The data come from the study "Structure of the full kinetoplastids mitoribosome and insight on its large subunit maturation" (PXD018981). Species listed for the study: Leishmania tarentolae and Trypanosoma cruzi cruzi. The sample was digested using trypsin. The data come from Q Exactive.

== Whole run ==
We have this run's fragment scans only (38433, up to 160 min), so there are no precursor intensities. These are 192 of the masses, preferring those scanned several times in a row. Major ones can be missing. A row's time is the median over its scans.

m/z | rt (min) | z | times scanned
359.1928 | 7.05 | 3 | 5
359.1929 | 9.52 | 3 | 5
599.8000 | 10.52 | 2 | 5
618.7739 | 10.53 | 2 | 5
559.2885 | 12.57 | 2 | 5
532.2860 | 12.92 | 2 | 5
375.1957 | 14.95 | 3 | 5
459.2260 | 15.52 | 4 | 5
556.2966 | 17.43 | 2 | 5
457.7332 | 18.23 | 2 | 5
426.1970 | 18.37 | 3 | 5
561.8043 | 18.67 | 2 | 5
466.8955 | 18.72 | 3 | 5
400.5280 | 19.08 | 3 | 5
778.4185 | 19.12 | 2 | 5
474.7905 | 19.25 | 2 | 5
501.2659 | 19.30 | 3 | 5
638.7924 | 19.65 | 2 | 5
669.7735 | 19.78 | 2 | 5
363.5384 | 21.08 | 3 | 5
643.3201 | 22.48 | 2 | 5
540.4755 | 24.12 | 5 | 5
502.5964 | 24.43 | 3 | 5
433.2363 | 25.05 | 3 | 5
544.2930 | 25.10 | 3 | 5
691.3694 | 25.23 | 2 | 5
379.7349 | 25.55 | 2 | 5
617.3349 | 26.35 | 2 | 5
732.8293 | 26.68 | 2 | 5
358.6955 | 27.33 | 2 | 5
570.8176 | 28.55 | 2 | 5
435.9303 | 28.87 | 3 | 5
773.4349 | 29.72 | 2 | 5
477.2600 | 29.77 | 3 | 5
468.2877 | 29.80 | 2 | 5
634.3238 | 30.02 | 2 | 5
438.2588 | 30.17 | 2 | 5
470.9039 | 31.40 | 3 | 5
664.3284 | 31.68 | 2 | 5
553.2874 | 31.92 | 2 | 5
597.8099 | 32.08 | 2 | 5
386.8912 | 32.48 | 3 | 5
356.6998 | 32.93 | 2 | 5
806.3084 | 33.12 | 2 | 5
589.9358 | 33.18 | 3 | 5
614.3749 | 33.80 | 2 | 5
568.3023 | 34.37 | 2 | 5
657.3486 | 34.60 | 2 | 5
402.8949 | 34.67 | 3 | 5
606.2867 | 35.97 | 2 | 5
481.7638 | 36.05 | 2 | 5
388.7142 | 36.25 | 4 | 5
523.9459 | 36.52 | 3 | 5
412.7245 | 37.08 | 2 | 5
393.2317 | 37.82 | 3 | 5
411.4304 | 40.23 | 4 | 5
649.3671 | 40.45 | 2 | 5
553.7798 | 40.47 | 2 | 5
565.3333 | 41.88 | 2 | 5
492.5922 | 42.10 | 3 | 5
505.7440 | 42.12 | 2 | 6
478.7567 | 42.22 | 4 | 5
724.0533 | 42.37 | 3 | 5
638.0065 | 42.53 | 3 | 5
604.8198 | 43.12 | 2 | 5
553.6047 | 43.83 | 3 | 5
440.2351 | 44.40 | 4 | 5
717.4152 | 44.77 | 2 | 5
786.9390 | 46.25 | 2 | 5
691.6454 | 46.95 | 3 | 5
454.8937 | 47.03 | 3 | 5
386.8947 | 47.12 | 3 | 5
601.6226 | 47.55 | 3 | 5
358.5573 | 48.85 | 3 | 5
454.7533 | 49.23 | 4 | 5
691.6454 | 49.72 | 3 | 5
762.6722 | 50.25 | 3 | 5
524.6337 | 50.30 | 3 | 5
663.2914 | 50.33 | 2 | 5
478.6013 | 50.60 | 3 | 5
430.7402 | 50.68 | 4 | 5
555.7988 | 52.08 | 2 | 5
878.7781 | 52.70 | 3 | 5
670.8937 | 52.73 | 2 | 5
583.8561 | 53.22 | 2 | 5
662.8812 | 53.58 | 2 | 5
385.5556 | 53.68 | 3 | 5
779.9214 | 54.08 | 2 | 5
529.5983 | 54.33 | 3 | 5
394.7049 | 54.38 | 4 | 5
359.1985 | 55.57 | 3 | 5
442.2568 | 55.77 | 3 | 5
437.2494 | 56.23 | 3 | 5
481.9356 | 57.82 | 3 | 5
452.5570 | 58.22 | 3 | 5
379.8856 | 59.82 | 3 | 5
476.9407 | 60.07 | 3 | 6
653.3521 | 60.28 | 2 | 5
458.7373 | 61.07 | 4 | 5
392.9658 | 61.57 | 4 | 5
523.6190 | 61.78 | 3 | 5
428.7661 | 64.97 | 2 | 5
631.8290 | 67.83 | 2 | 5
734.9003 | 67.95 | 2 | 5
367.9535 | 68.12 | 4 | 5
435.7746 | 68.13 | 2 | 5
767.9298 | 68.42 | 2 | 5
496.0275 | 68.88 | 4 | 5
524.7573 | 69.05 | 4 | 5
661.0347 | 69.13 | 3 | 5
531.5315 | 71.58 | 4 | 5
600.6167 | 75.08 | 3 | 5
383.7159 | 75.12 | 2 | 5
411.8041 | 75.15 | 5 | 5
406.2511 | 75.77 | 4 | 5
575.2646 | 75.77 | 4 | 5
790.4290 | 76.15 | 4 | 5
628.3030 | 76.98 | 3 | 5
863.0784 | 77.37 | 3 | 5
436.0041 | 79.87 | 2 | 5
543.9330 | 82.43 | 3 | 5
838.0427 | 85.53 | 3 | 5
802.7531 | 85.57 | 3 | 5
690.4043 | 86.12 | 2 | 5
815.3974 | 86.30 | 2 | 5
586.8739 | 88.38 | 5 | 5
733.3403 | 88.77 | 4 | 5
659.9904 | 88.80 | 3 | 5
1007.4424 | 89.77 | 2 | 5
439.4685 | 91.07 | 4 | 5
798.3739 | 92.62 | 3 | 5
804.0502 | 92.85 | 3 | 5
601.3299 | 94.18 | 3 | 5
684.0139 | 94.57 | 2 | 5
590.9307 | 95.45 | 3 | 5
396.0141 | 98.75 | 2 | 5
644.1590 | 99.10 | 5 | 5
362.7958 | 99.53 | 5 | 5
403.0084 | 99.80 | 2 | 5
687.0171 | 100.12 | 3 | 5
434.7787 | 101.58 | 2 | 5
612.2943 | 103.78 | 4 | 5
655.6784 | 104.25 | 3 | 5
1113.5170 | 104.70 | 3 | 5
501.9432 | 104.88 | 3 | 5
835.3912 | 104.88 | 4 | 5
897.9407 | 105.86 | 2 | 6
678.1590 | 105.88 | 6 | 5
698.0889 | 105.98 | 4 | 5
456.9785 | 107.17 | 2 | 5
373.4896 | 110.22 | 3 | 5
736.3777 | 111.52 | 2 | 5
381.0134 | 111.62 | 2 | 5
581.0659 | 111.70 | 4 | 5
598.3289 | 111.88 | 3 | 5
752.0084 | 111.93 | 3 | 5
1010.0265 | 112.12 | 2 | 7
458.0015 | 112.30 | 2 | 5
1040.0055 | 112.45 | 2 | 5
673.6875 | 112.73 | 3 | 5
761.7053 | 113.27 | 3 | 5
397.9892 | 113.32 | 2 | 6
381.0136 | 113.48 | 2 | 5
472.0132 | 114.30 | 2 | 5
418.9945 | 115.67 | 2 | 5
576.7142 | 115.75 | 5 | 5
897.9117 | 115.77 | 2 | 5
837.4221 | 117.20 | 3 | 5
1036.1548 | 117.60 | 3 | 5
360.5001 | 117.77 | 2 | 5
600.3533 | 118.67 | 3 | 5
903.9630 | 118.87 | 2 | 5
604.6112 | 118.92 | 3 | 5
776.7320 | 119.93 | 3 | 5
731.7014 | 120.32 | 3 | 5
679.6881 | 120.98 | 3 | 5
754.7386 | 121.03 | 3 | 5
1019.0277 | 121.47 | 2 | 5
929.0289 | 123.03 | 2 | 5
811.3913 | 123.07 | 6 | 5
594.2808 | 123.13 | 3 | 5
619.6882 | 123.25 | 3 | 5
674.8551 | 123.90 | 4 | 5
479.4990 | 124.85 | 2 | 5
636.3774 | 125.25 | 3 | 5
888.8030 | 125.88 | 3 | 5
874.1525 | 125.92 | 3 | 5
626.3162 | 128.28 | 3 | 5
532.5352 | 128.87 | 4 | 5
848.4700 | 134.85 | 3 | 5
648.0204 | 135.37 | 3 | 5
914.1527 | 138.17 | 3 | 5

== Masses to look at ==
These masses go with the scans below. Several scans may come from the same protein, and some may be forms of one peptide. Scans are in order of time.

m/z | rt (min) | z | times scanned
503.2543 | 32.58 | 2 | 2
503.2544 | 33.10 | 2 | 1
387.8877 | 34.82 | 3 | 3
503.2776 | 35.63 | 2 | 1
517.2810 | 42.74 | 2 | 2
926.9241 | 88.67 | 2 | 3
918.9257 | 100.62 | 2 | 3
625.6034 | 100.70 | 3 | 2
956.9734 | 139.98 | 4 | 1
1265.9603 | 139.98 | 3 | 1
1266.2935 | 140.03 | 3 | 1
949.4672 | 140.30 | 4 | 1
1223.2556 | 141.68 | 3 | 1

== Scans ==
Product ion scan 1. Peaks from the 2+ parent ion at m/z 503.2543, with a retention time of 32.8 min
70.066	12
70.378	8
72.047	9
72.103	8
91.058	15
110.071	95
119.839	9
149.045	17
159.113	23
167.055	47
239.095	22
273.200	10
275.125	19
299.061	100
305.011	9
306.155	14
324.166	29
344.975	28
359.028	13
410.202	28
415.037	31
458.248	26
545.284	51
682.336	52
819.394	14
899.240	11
Candidates, best first:
1. SVHHSPWR | 99%
Protein: Mitochondrial RNA binding protein 1 (C3747_69g186, A0A2V2WP55, Trypanosoma cruzi)
Identified fragments:
m/z 458.248: y3
m/z 545.284: y4
m/z 682.336: y5
m/z 819.394: y6
m/z 410.202: y6++
m/z 324.166: b3
m/z 306.155: b3-H2O
m/z 159.113: a2
m/z 275.125: int. HH
m/z 70.066: imm. P
m/z 110.071: imm. H

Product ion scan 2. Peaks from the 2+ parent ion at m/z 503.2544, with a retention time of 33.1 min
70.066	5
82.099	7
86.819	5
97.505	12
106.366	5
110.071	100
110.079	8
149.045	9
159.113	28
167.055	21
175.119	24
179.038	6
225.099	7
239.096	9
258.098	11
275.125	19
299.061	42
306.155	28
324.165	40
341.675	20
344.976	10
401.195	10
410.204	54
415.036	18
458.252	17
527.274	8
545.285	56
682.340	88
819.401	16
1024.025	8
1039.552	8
The same precursor as scan 1 and at about the same time. Recurring here: that scan's b3, y3, y4, y5, y6 and y6++.
Candidates, best first:
1. SVHHSPWR | 99%
Protein: Mitochondrial RNA binding protein 1 (C3747_69g186, A0A2V2WP55, Trypanosoma cruzi)
Identified fragments:
m/z 175.119: y1
m/z 458.252: y3
m/z 545.285: y4
m/z 682.340: y5
m/z 341.675: y5++
m/z 819.401: y6
m/z 410.204: y6++
m/z 324.165: b3
m/z 527.274: y4-H2O
m/z 401.195: y6-H2O++
m/z 306.155: b3-H2O
m/z 159.113: a2
m/z 225.099: int. HS
m/z 275.125: int. HH
m/z 70.066: imm. P
m/z 110.071: imm. H

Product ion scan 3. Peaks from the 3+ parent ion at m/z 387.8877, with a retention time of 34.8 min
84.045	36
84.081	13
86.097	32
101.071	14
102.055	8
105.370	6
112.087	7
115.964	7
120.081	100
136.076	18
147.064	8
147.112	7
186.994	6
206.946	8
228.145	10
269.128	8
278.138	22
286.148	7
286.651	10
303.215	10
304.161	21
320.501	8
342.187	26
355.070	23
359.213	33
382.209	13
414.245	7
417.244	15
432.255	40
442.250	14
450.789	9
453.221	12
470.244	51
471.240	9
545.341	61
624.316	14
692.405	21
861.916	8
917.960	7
Candidates, best first:
1. RANQFLERK | 99%
Protein: Mitochondrial RNA binding protein 1 (C3747_69g186, A0A2V2WP55, Trypanosoma cruzi)
Identified fragments:
m/z 147.112: y1
m/z 303.215: y2
m/z 432.255: y3
m/z 545.341: y4
m/z 692.405: y5
m/z 228.145: b2
m/z 342.187: b3
m/z 470.244: b4
m/z 414.245: y3-H2O
m/z 453.221: b4-NH3
m/z 442.250: a4
m/z 382.209: prec-NH3+++
m/z 286.148: int. ER
m/z 84.045: imm. E-H2O
m/z 84.081: imm. K-NH3
m/z 86.097: imm. L/I
m/z 101.071: imm. Q
m/z 102.055: imm. E
m/z 112.087: imm. R-NH3
m/z 120.081: imm. F

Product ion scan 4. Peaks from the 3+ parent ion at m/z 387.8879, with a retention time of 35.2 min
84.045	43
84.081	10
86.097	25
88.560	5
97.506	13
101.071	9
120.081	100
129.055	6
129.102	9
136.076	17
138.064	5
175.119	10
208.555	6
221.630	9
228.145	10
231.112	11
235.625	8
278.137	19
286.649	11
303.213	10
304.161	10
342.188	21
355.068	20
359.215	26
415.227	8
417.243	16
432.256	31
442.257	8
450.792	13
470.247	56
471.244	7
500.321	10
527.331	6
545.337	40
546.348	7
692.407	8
The same precursor as scan 3 and at about the same time. Recurring here: scan 3's b2, b3, b4, y2, y3, y4 and y5.
Candidates, best first:
1. RANQFLERK | 99%
Protein: Mitochondrial RNA binding protein 1 (C3747_69g186, A0A2V2WP55, Trypanosoma cruzi)
Identified fragments:
m/z 303.213: y2
m/z 432.256: y3
m/z 545.337: y4
m/z 692.407: y5
m/z 228.145: b2
m/z 342.188: b3
m/z 470.247: b4
m/z 235.625: b4++
m/z 129.102: y1-H2O
m/z 415.227: y3-NH3
m/z 527.331: y4-H2O
m/z 84.045: imm. E-H2O
m/z 84.081: imm. K-NH3
m/z 86.097: imm. L/I
m/z 101.071: imm. Q
m/z 120.081: imm. F

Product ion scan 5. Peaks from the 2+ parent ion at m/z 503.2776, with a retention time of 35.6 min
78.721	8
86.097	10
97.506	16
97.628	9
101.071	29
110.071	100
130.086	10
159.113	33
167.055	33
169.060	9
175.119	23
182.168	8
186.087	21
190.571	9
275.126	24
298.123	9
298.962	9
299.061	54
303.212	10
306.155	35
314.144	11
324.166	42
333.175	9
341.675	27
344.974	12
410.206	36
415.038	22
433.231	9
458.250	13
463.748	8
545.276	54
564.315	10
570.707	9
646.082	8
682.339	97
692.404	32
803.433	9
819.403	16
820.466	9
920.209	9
Candidates, best first:
1. ANQFLERK | 30%
Protein: Mitochondrial RNA binding protein 1 (C3747_69g186, A0A2V2WP55, Trypanosoma cruzi), if the peptide is right
Identified fragments:
m/z 303.212: y2
m/z 692.404: y5
m/z 820.466: y6
m/z 186.087: b2
m/z 314.144: b3
m/z 130.086: y1-NH3
m/z 803.433: y6-NH3
m/z 169.060: b2-NH3
m/z 86.097: imm. L/I
m/z 101.071: imm. Q

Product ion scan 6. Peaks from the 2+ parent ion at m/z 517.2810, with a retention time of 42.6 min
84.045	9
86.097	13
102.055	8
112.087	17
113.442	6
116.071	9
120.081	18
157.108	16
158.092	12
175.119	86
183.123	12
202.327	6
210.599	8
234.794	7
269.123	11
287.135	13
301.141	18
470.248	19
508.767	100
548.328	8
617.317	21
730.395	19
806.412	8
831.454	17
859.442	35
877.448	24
Candidates, best first:
1. RANQFLER | 99%
Protein: Mitochondrial RNA binding protein 1 (C3747_69g186, A0A2V2WP55, Trypanosoma cruzi)
Identified fragments:
m/z 175.119: y1
m/z 806.412: y6
m/z 877.448: y7
m/z 470.248: b4
m/z 617.317: b5
m/z 730.395: b6
m/z 859.442: b7
m/z 157.108: y1-H2O
m/z 158.092: y1-NH3
m/z 287.135: y2-NH3
m/z 508.767: prec-NH3++
m/z 84.045: imm. E-H2O
m/z 86.097: imm. L/I
m/z 102.055: imm. E
m/z 112.087: imm. R-NH3
m/z 120.081: imm. F

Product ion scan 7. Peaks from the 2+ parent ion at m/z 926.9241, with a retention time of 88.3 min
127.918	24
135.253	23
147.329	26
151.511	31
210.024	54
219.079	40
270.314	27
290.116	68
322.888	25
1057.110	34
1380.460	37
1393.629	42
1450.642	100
Candidates, best first:
1. AM[+15.9949]ALGPSLTTEDEMQSR | 90%
Protein: Mitochondrial RNA binding protein 1 (C3747_69g186, A0A2V2WP55, Trypanosoma cruzi)
Identified fragments:
m/z 1393.629: y12
m/z 1450.642: y13
m/z 219.079: b2
m/z 290.116: b3

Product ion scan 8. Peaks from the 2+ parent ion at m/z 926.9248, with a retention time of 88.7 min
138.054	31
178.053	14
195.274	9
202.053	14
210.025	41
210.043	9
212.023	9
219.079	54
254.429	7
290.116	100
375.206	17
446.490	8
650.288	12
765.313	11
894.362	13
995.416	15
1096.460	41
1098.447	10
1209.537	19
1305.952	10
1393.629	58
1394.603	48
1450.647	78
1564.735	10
Same precursor as scan 7 and at about the same time. Recurring here: that scan's b2, b3, y12 and y13.
Candidates, best first:
1. AM[+15.9949]ALGPSLTTEDEMQSR | 99%
Protein: Mitochondrial RNA binding protein 1 (C3747_69g186, A0A2V2WP55, Trypanosoma cruzi)
Identified fragments:
m/z 650.288: y5
m/z 765.313: y6
m/z 894.362: y7
m/z 995.416: y8
m/z 1096.460: y9
m/z 1209.537: y10
m/z 1393.629: y12
m/z 1450.647: y13
m/z 219.079: b2
m/z 290.116: b3

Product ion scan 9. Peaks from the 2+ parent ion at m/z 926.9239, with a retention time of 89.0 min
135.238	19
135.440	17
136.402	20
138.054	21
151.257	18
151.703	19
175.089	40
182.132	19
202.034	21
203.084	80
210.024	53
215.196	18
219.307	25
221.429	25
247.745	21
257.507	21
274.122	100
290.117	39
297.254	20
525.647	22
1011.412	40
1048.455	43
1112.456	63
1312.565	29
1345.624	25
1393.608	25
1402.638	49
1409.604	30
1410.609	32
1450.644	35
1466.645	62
Candidates, best first:
1. AMALGPSLTTEDEM[+15.9949]QSR | 90%
Protein: Mitochondrial RNA binding protein 1 (C3747_69g186, A0A2V2WP55, Trypanosoma cruzi)
Identified fragments:
m/z 1011.412: y8
m/z 1112.456: y9
m/z 1312.565: y11
m/z 1409.604: y12
m/z 1466.645: y13
m/z 203.084: b2
m/z 274.122: b3
m/z 1048.455: y9-CH4SO
m/z 1345.624: y12-CH4SO
m/z 1402.638: y13-CH4SO
m/z 175.089: a2
m/z 1410.609: y12 13C

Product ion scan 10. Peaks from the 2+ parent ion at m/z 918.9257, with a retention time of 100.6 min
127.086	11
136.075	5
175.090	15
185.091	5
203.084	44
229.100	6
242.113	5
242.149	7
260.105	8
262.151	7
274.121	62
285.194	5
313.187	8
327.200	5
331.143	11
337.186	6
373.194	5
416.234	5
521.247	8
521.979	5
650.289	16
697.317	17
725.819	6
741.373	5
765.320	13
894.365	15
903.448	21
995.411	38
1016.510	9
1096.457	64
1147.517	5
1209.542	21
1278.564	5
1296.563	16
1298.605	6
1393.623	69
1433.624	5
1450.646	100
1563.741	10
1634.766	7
Compared with scan 9, this peptide measures about 16.00 Da lighter. Shared peaks include that scan's b2 and b3. Shifted by that mass: that scan's y8 to 995.411, y9 to 1096.457, y11 to 1296.563, y12 to 1393.623, y13 to 1450.646.
Candidates, best first:
1. AMALGPSLTTEDEMQSR | 99%
Protein: Mitochondrial RNA binding protein 1 (C3747_69g186, A0A2V2WP55, Trypanosoma cruzi)
Identified fragments:
m/z 262.151: y2
m/z 521.247: y4
m/z 650.289: y5
m/z 765.320: y6
m/z 894.365: y7
m/z 995.411: y8
m/z 1096.457: y9
m/z 1209.542: y10
m/z 1296.563: y11
m/z 1393.623: y12
m/z 697.317: y12++
m/z 1450.646: y13
m/z 725.819: y13++
m/z 1563.741: y14
m/z 1634.766: y15
m/z 203.084: b2
m/z 274.121: b3
m/z 1278.564: y11-H2O
m/z 1433.624: y13-NH3
m/z 1298.605: b13-H2O
m/z 175.090: a2
m/z 185.091: int. PS
m/z 242.113: int. GPS
m/z 242.149: int. ALG
m/z 260.105: int. MQ

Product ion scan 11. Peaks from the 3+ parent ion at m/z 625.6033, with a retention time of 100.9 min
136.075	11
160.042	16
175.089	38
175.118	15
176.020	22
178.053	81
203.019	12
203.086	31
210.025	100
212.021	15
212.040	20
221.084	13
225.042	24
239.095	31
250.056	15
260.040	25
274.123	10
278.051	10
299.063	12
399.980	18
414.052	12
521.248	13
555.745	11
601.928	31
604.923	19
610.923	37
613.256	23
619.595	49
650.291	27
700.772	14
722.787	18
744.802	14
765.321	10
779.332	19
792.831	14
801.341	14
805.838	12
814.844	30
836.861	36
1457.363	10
Candidates, best first:
1. AMALGPSLTTEDEMQSR and a calcium ion in place of two protons (+37.947 Da), position not fixed by the fragments | 40%
Protein: Mitochondrial RNA binding protein 1 (C3747_69g186, A0A2V2WP55, Trypanosoma cruzi), if the peptide is right
Identified fragments:
m/z 175.118: y1
m/z 521.248: y4
m/z 650.291: y5
m/z 765.321: y6
m/z 744.802: y13++
m/z 801.341: y14++
m/z 836.861: y15++
m/z 203.086: b2
m/z 274.123: b3
m/z 792.831: y14-NH3++
m/z 175.089: a2
m/z 619.595: prec-H2O+++

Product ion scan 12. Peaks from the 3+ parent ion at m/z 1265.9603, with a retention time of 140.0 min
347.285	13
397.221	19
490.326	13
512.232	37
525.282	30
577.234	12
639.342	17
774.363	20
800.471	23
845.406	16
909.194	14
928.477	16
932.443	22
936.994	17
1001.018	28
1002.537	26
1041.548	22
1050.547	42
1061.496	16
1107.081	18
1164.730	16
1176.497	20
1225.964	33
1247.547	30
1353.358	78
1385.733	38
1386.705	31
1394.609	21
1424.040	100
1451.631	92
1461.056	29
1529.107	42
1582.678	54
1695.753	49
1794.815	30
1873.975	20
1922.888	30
Candidates, best first:
1. KAALEDGAKESLTAPNYLQVLMGFADESAYVYDSK at M+1 | 90%
Protein: Mitochondrial RNA binding protein 1 (C3747_69g186, A0A2V2WP55, Trypanosoma cruzi)
Identified fragments:
m/z 512.232: y4
m/z 774.363: y6
m/z 845.406: y7
m/z 932.443: y8
m/z 1061.496: y9
m/z 1176.497: y10
m/z 1247.547: y11
m/z 1394.609: y12
m/z 1451.631: y13
m/z 1582.678: y14
m/z 1695.753: y15
m/z 1794.815: y16
m/z 1922.888: y17
m/z 1385.733: b14
m/z 936.994: b18++
m/z 1001.018: b19++
m/z 1050.547: b20++
m/z 1107.081: b21++
m/z 928.477: b18-NH3++
m/z 1041.548: b20-H2O++

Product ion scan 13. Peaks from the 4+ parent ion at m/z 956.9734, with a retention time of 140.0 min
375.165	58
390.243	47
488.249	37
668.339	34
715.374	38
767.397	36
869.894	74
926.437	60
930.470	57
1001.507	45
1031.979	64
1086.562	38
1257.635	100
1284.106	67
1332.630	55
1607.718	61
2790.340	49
Candidates, best first:
1. AALEDGAKESLTAPNYLQVLMGFADESAYVYDSKR at M+2 | 80%
2. AALEDGAKESLTAPN[+0.9840]YLQVLMGFADESAYVYDSKR at M+1 | 10%
Protein: Mitochondrial RNA binding protein 1 (C3747_69g186, A0A2V2WP55, Trypanosoma cruzi)
Identified fragments (best match):
m/z 390.243: y3
m/z 668.339: y5
m/z 930.470: y7
m/z 1001.507: y8
m/z 869.894: y15++
m/z 926.437: y16++
m/z 1257.635: b13
m/z 488.249: y4-NH3
m/z 375.165: int. PNY

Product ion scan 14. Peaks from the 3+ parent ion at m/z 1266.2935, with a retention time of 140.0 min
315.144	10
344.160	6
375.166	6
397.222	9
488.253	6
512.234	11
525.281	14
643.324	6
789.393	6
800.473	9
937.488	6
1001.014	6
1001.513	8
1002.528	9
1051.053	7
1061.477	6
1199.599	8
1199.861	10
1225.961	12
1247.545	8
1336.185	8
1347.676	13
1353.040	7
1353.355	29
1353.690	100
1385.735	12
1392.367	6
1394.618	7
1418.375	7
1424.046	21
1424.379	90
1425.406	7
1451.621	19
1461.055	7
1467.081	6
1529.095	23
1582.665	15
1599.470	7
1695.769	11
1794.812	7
Candidates, best first:
1. KAALEDGAKESLTAPNYLQVLMGFADESAYVYDSK at M+2 | 80%
2. KAALEDGAKESLTAPN[+0.9840]YLQVLMGFADESAYVYDSK at M+1 | 5%
Protein: Mitochondrial RNA binding protein 1 (C3747_69g186, A0A2V2WP55, Trypanosoma cruzi)
Identified fragments (best match):
m/z 512.234: y4
m/z 1061.477: y9
m/z 1247.545: y11
m/z 1394.618: y12
m/z 1451.621: y13
m/z 1582.665: y14
m/z 1695.769: y15
m/z 1794.812: y16
m/z 1385.735: b14
m/z 1001.014: b19++
m/z 1001.513: b19++ 13C

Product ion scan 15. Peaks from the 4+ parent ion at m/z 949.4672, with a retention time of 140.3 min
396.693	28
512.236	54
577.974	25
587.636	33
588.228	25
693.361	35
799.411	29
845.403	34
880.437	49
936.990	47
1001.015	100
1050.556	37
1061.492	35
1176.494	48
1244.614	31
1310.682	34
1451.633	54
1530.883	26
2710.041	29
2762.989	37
Candidates, best first:
1. KAALEDGAKESLTAPNYLQVLMGFADESAYVYDSK | 90%
Protein: Mitochondrial RNA binding protein 1 (C3747_69g186, A0A2V2WP55, Trypanosoma cruzi)
Identified fragments:
m/z 512.236: y4
m/z 845.403: y7
m/z 1061.492: y9
m/z 1176.494: y10
m/z 1451.633: y13
m/z 693.361: b14++
m/z 880.437: b17++
m/z 936.990: b18++
m/z 1001.015: b19++
m/z 1050.556: b20++

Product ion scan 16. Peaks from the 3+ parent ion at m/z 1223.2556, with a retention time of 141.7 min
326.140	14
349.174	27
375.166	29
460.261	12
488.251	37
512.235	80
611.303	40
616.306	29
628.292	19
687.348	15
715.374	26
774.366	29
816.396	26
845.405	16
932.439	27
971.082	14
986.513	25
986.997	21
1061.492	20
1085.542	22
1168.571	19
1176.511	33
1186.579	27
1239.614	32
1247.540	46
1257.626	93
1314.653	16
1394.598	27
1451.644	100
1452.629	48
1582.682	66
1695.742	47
Candidates, best first:
1. AALEDGAKESLTAPNYLQVLMGFADESAYVYDSK at M+1 | 95%
Protein: Mitochondrial RNA binding protein 1 (C3747_69g186, A0A2V2WP55, Trypanosoma cruzi)
Identified fragments:
m/z 349.174: y3
m/z 512.235: y4
m/z 611.303: y5
m/z 774.366: y6
m/z 845.405: y7
m/z 932.439: y8
m/z 1061.492: y9
m/z 1176.511: y10
m/z 1247.540: y11
m/z 1394.598: y12
m/z 1451.644: y13
m/z 1582.682: y14
m/z 1695.742: y15
m/z 628.292: b7
m/z 1085.542: b11
m/z 1186.579: b12
m/z 1257.626: b13
m/z 816.396: b16++
m/z 986.513: b19++
m/z 1168.571: b12-H2O
m/z 1239.614: b13-H2O
m/z 375.166: int. PNY
m/z 488.251: int. PNYL
m/z 616.306: int. PNYLQ
m/z 715.374: int. PNYLQV

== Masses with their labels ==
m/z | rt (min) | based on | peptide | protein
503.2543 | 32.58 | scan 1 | SVHHSPWR | Mitochondrial RNA binding protein 1 (A0A2V2WP55)
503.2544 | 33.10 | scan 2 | SVHHSPWR | Mitochondrial RNA binding protein 1 (A0A2V2WP55)
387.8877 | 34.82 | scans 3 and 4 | RANQFLERK | Mitochondrial RNA binding protein 1 (A0A2V2WP55)
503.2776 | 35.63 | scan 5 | ANQFLERK (only a guess) | Mitochondrial RNA binding protein 1 (A0A2V2WP55), if the peptide is right
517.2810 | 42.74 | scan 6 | RANQFLER | Mitochondrial RNA binding protein 1 (A0A2V2WP55)
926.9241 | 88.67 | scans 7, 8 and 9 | AM[+15.9949]ALGPSLTTEDEMQSR | Mitochondrial RNA binding protein 1 (A0A2V2WP55)
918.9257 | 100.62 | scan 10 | AMALGPSLTTEDEMQSR | Mitochondrial RNA binding protein 1 (A0A2V2WP55)
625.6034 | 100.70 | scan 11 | AMALGPSLTTEDEMQSR with a calcium ion in place of two protons (+37.947 Da); the site is not settled (only a guess) | Mitochondrial RNA binding protein 1 (A0A2V2WP55), if the peptide is right
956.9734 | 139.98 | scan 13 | AALEDGAKESLTAPNYLQVLMGFADESAYVYDSKR at M+2 (uncertain) | Mitochondrial RNA binding protein 1 (A0A2V2WP55)
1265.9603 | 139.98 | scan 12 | KAALEDGAKESLTAPNYLQVLMGFADESAYVYDSK at M+1 | Mitochondrial RNA binding protein 1 (A0A2V2WP55)
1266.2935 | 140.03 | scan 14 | KAALEDGAKESLTAPNYLQVLMGFADESAYVYDSK at M+2 (uncertain) | Mitochondrial RNA binding protein 1 (A0A2V2WP55)
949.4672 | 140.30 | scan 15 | KAALEDGAKESLTAPNYLQVLMGFADESAYVYDSK | Mitochondrial RNA binding protein 1 (A0A2V2WP55)
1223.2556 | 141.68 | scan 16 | AALEDGAKESLTAPNYLQVLMGFADESAYVYDSK at M+1 | Mitochondrial RNA binding protein 1 (A0A2V2WP55)

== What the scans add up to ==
- Scans 1, 2, 3, 4, 6, 7, 8, 9, 10, 12, 13, 14, 15 and 16: 7 peptides of Mitochondrial RNA binding protein 1 (C3747_69g186, A0A2V2WP55, Trypanosoma cruzi). These scans cover residues 351-358, 365-381 and 479-522 of its 810 residues. Scans 5 and 11 may belong here too.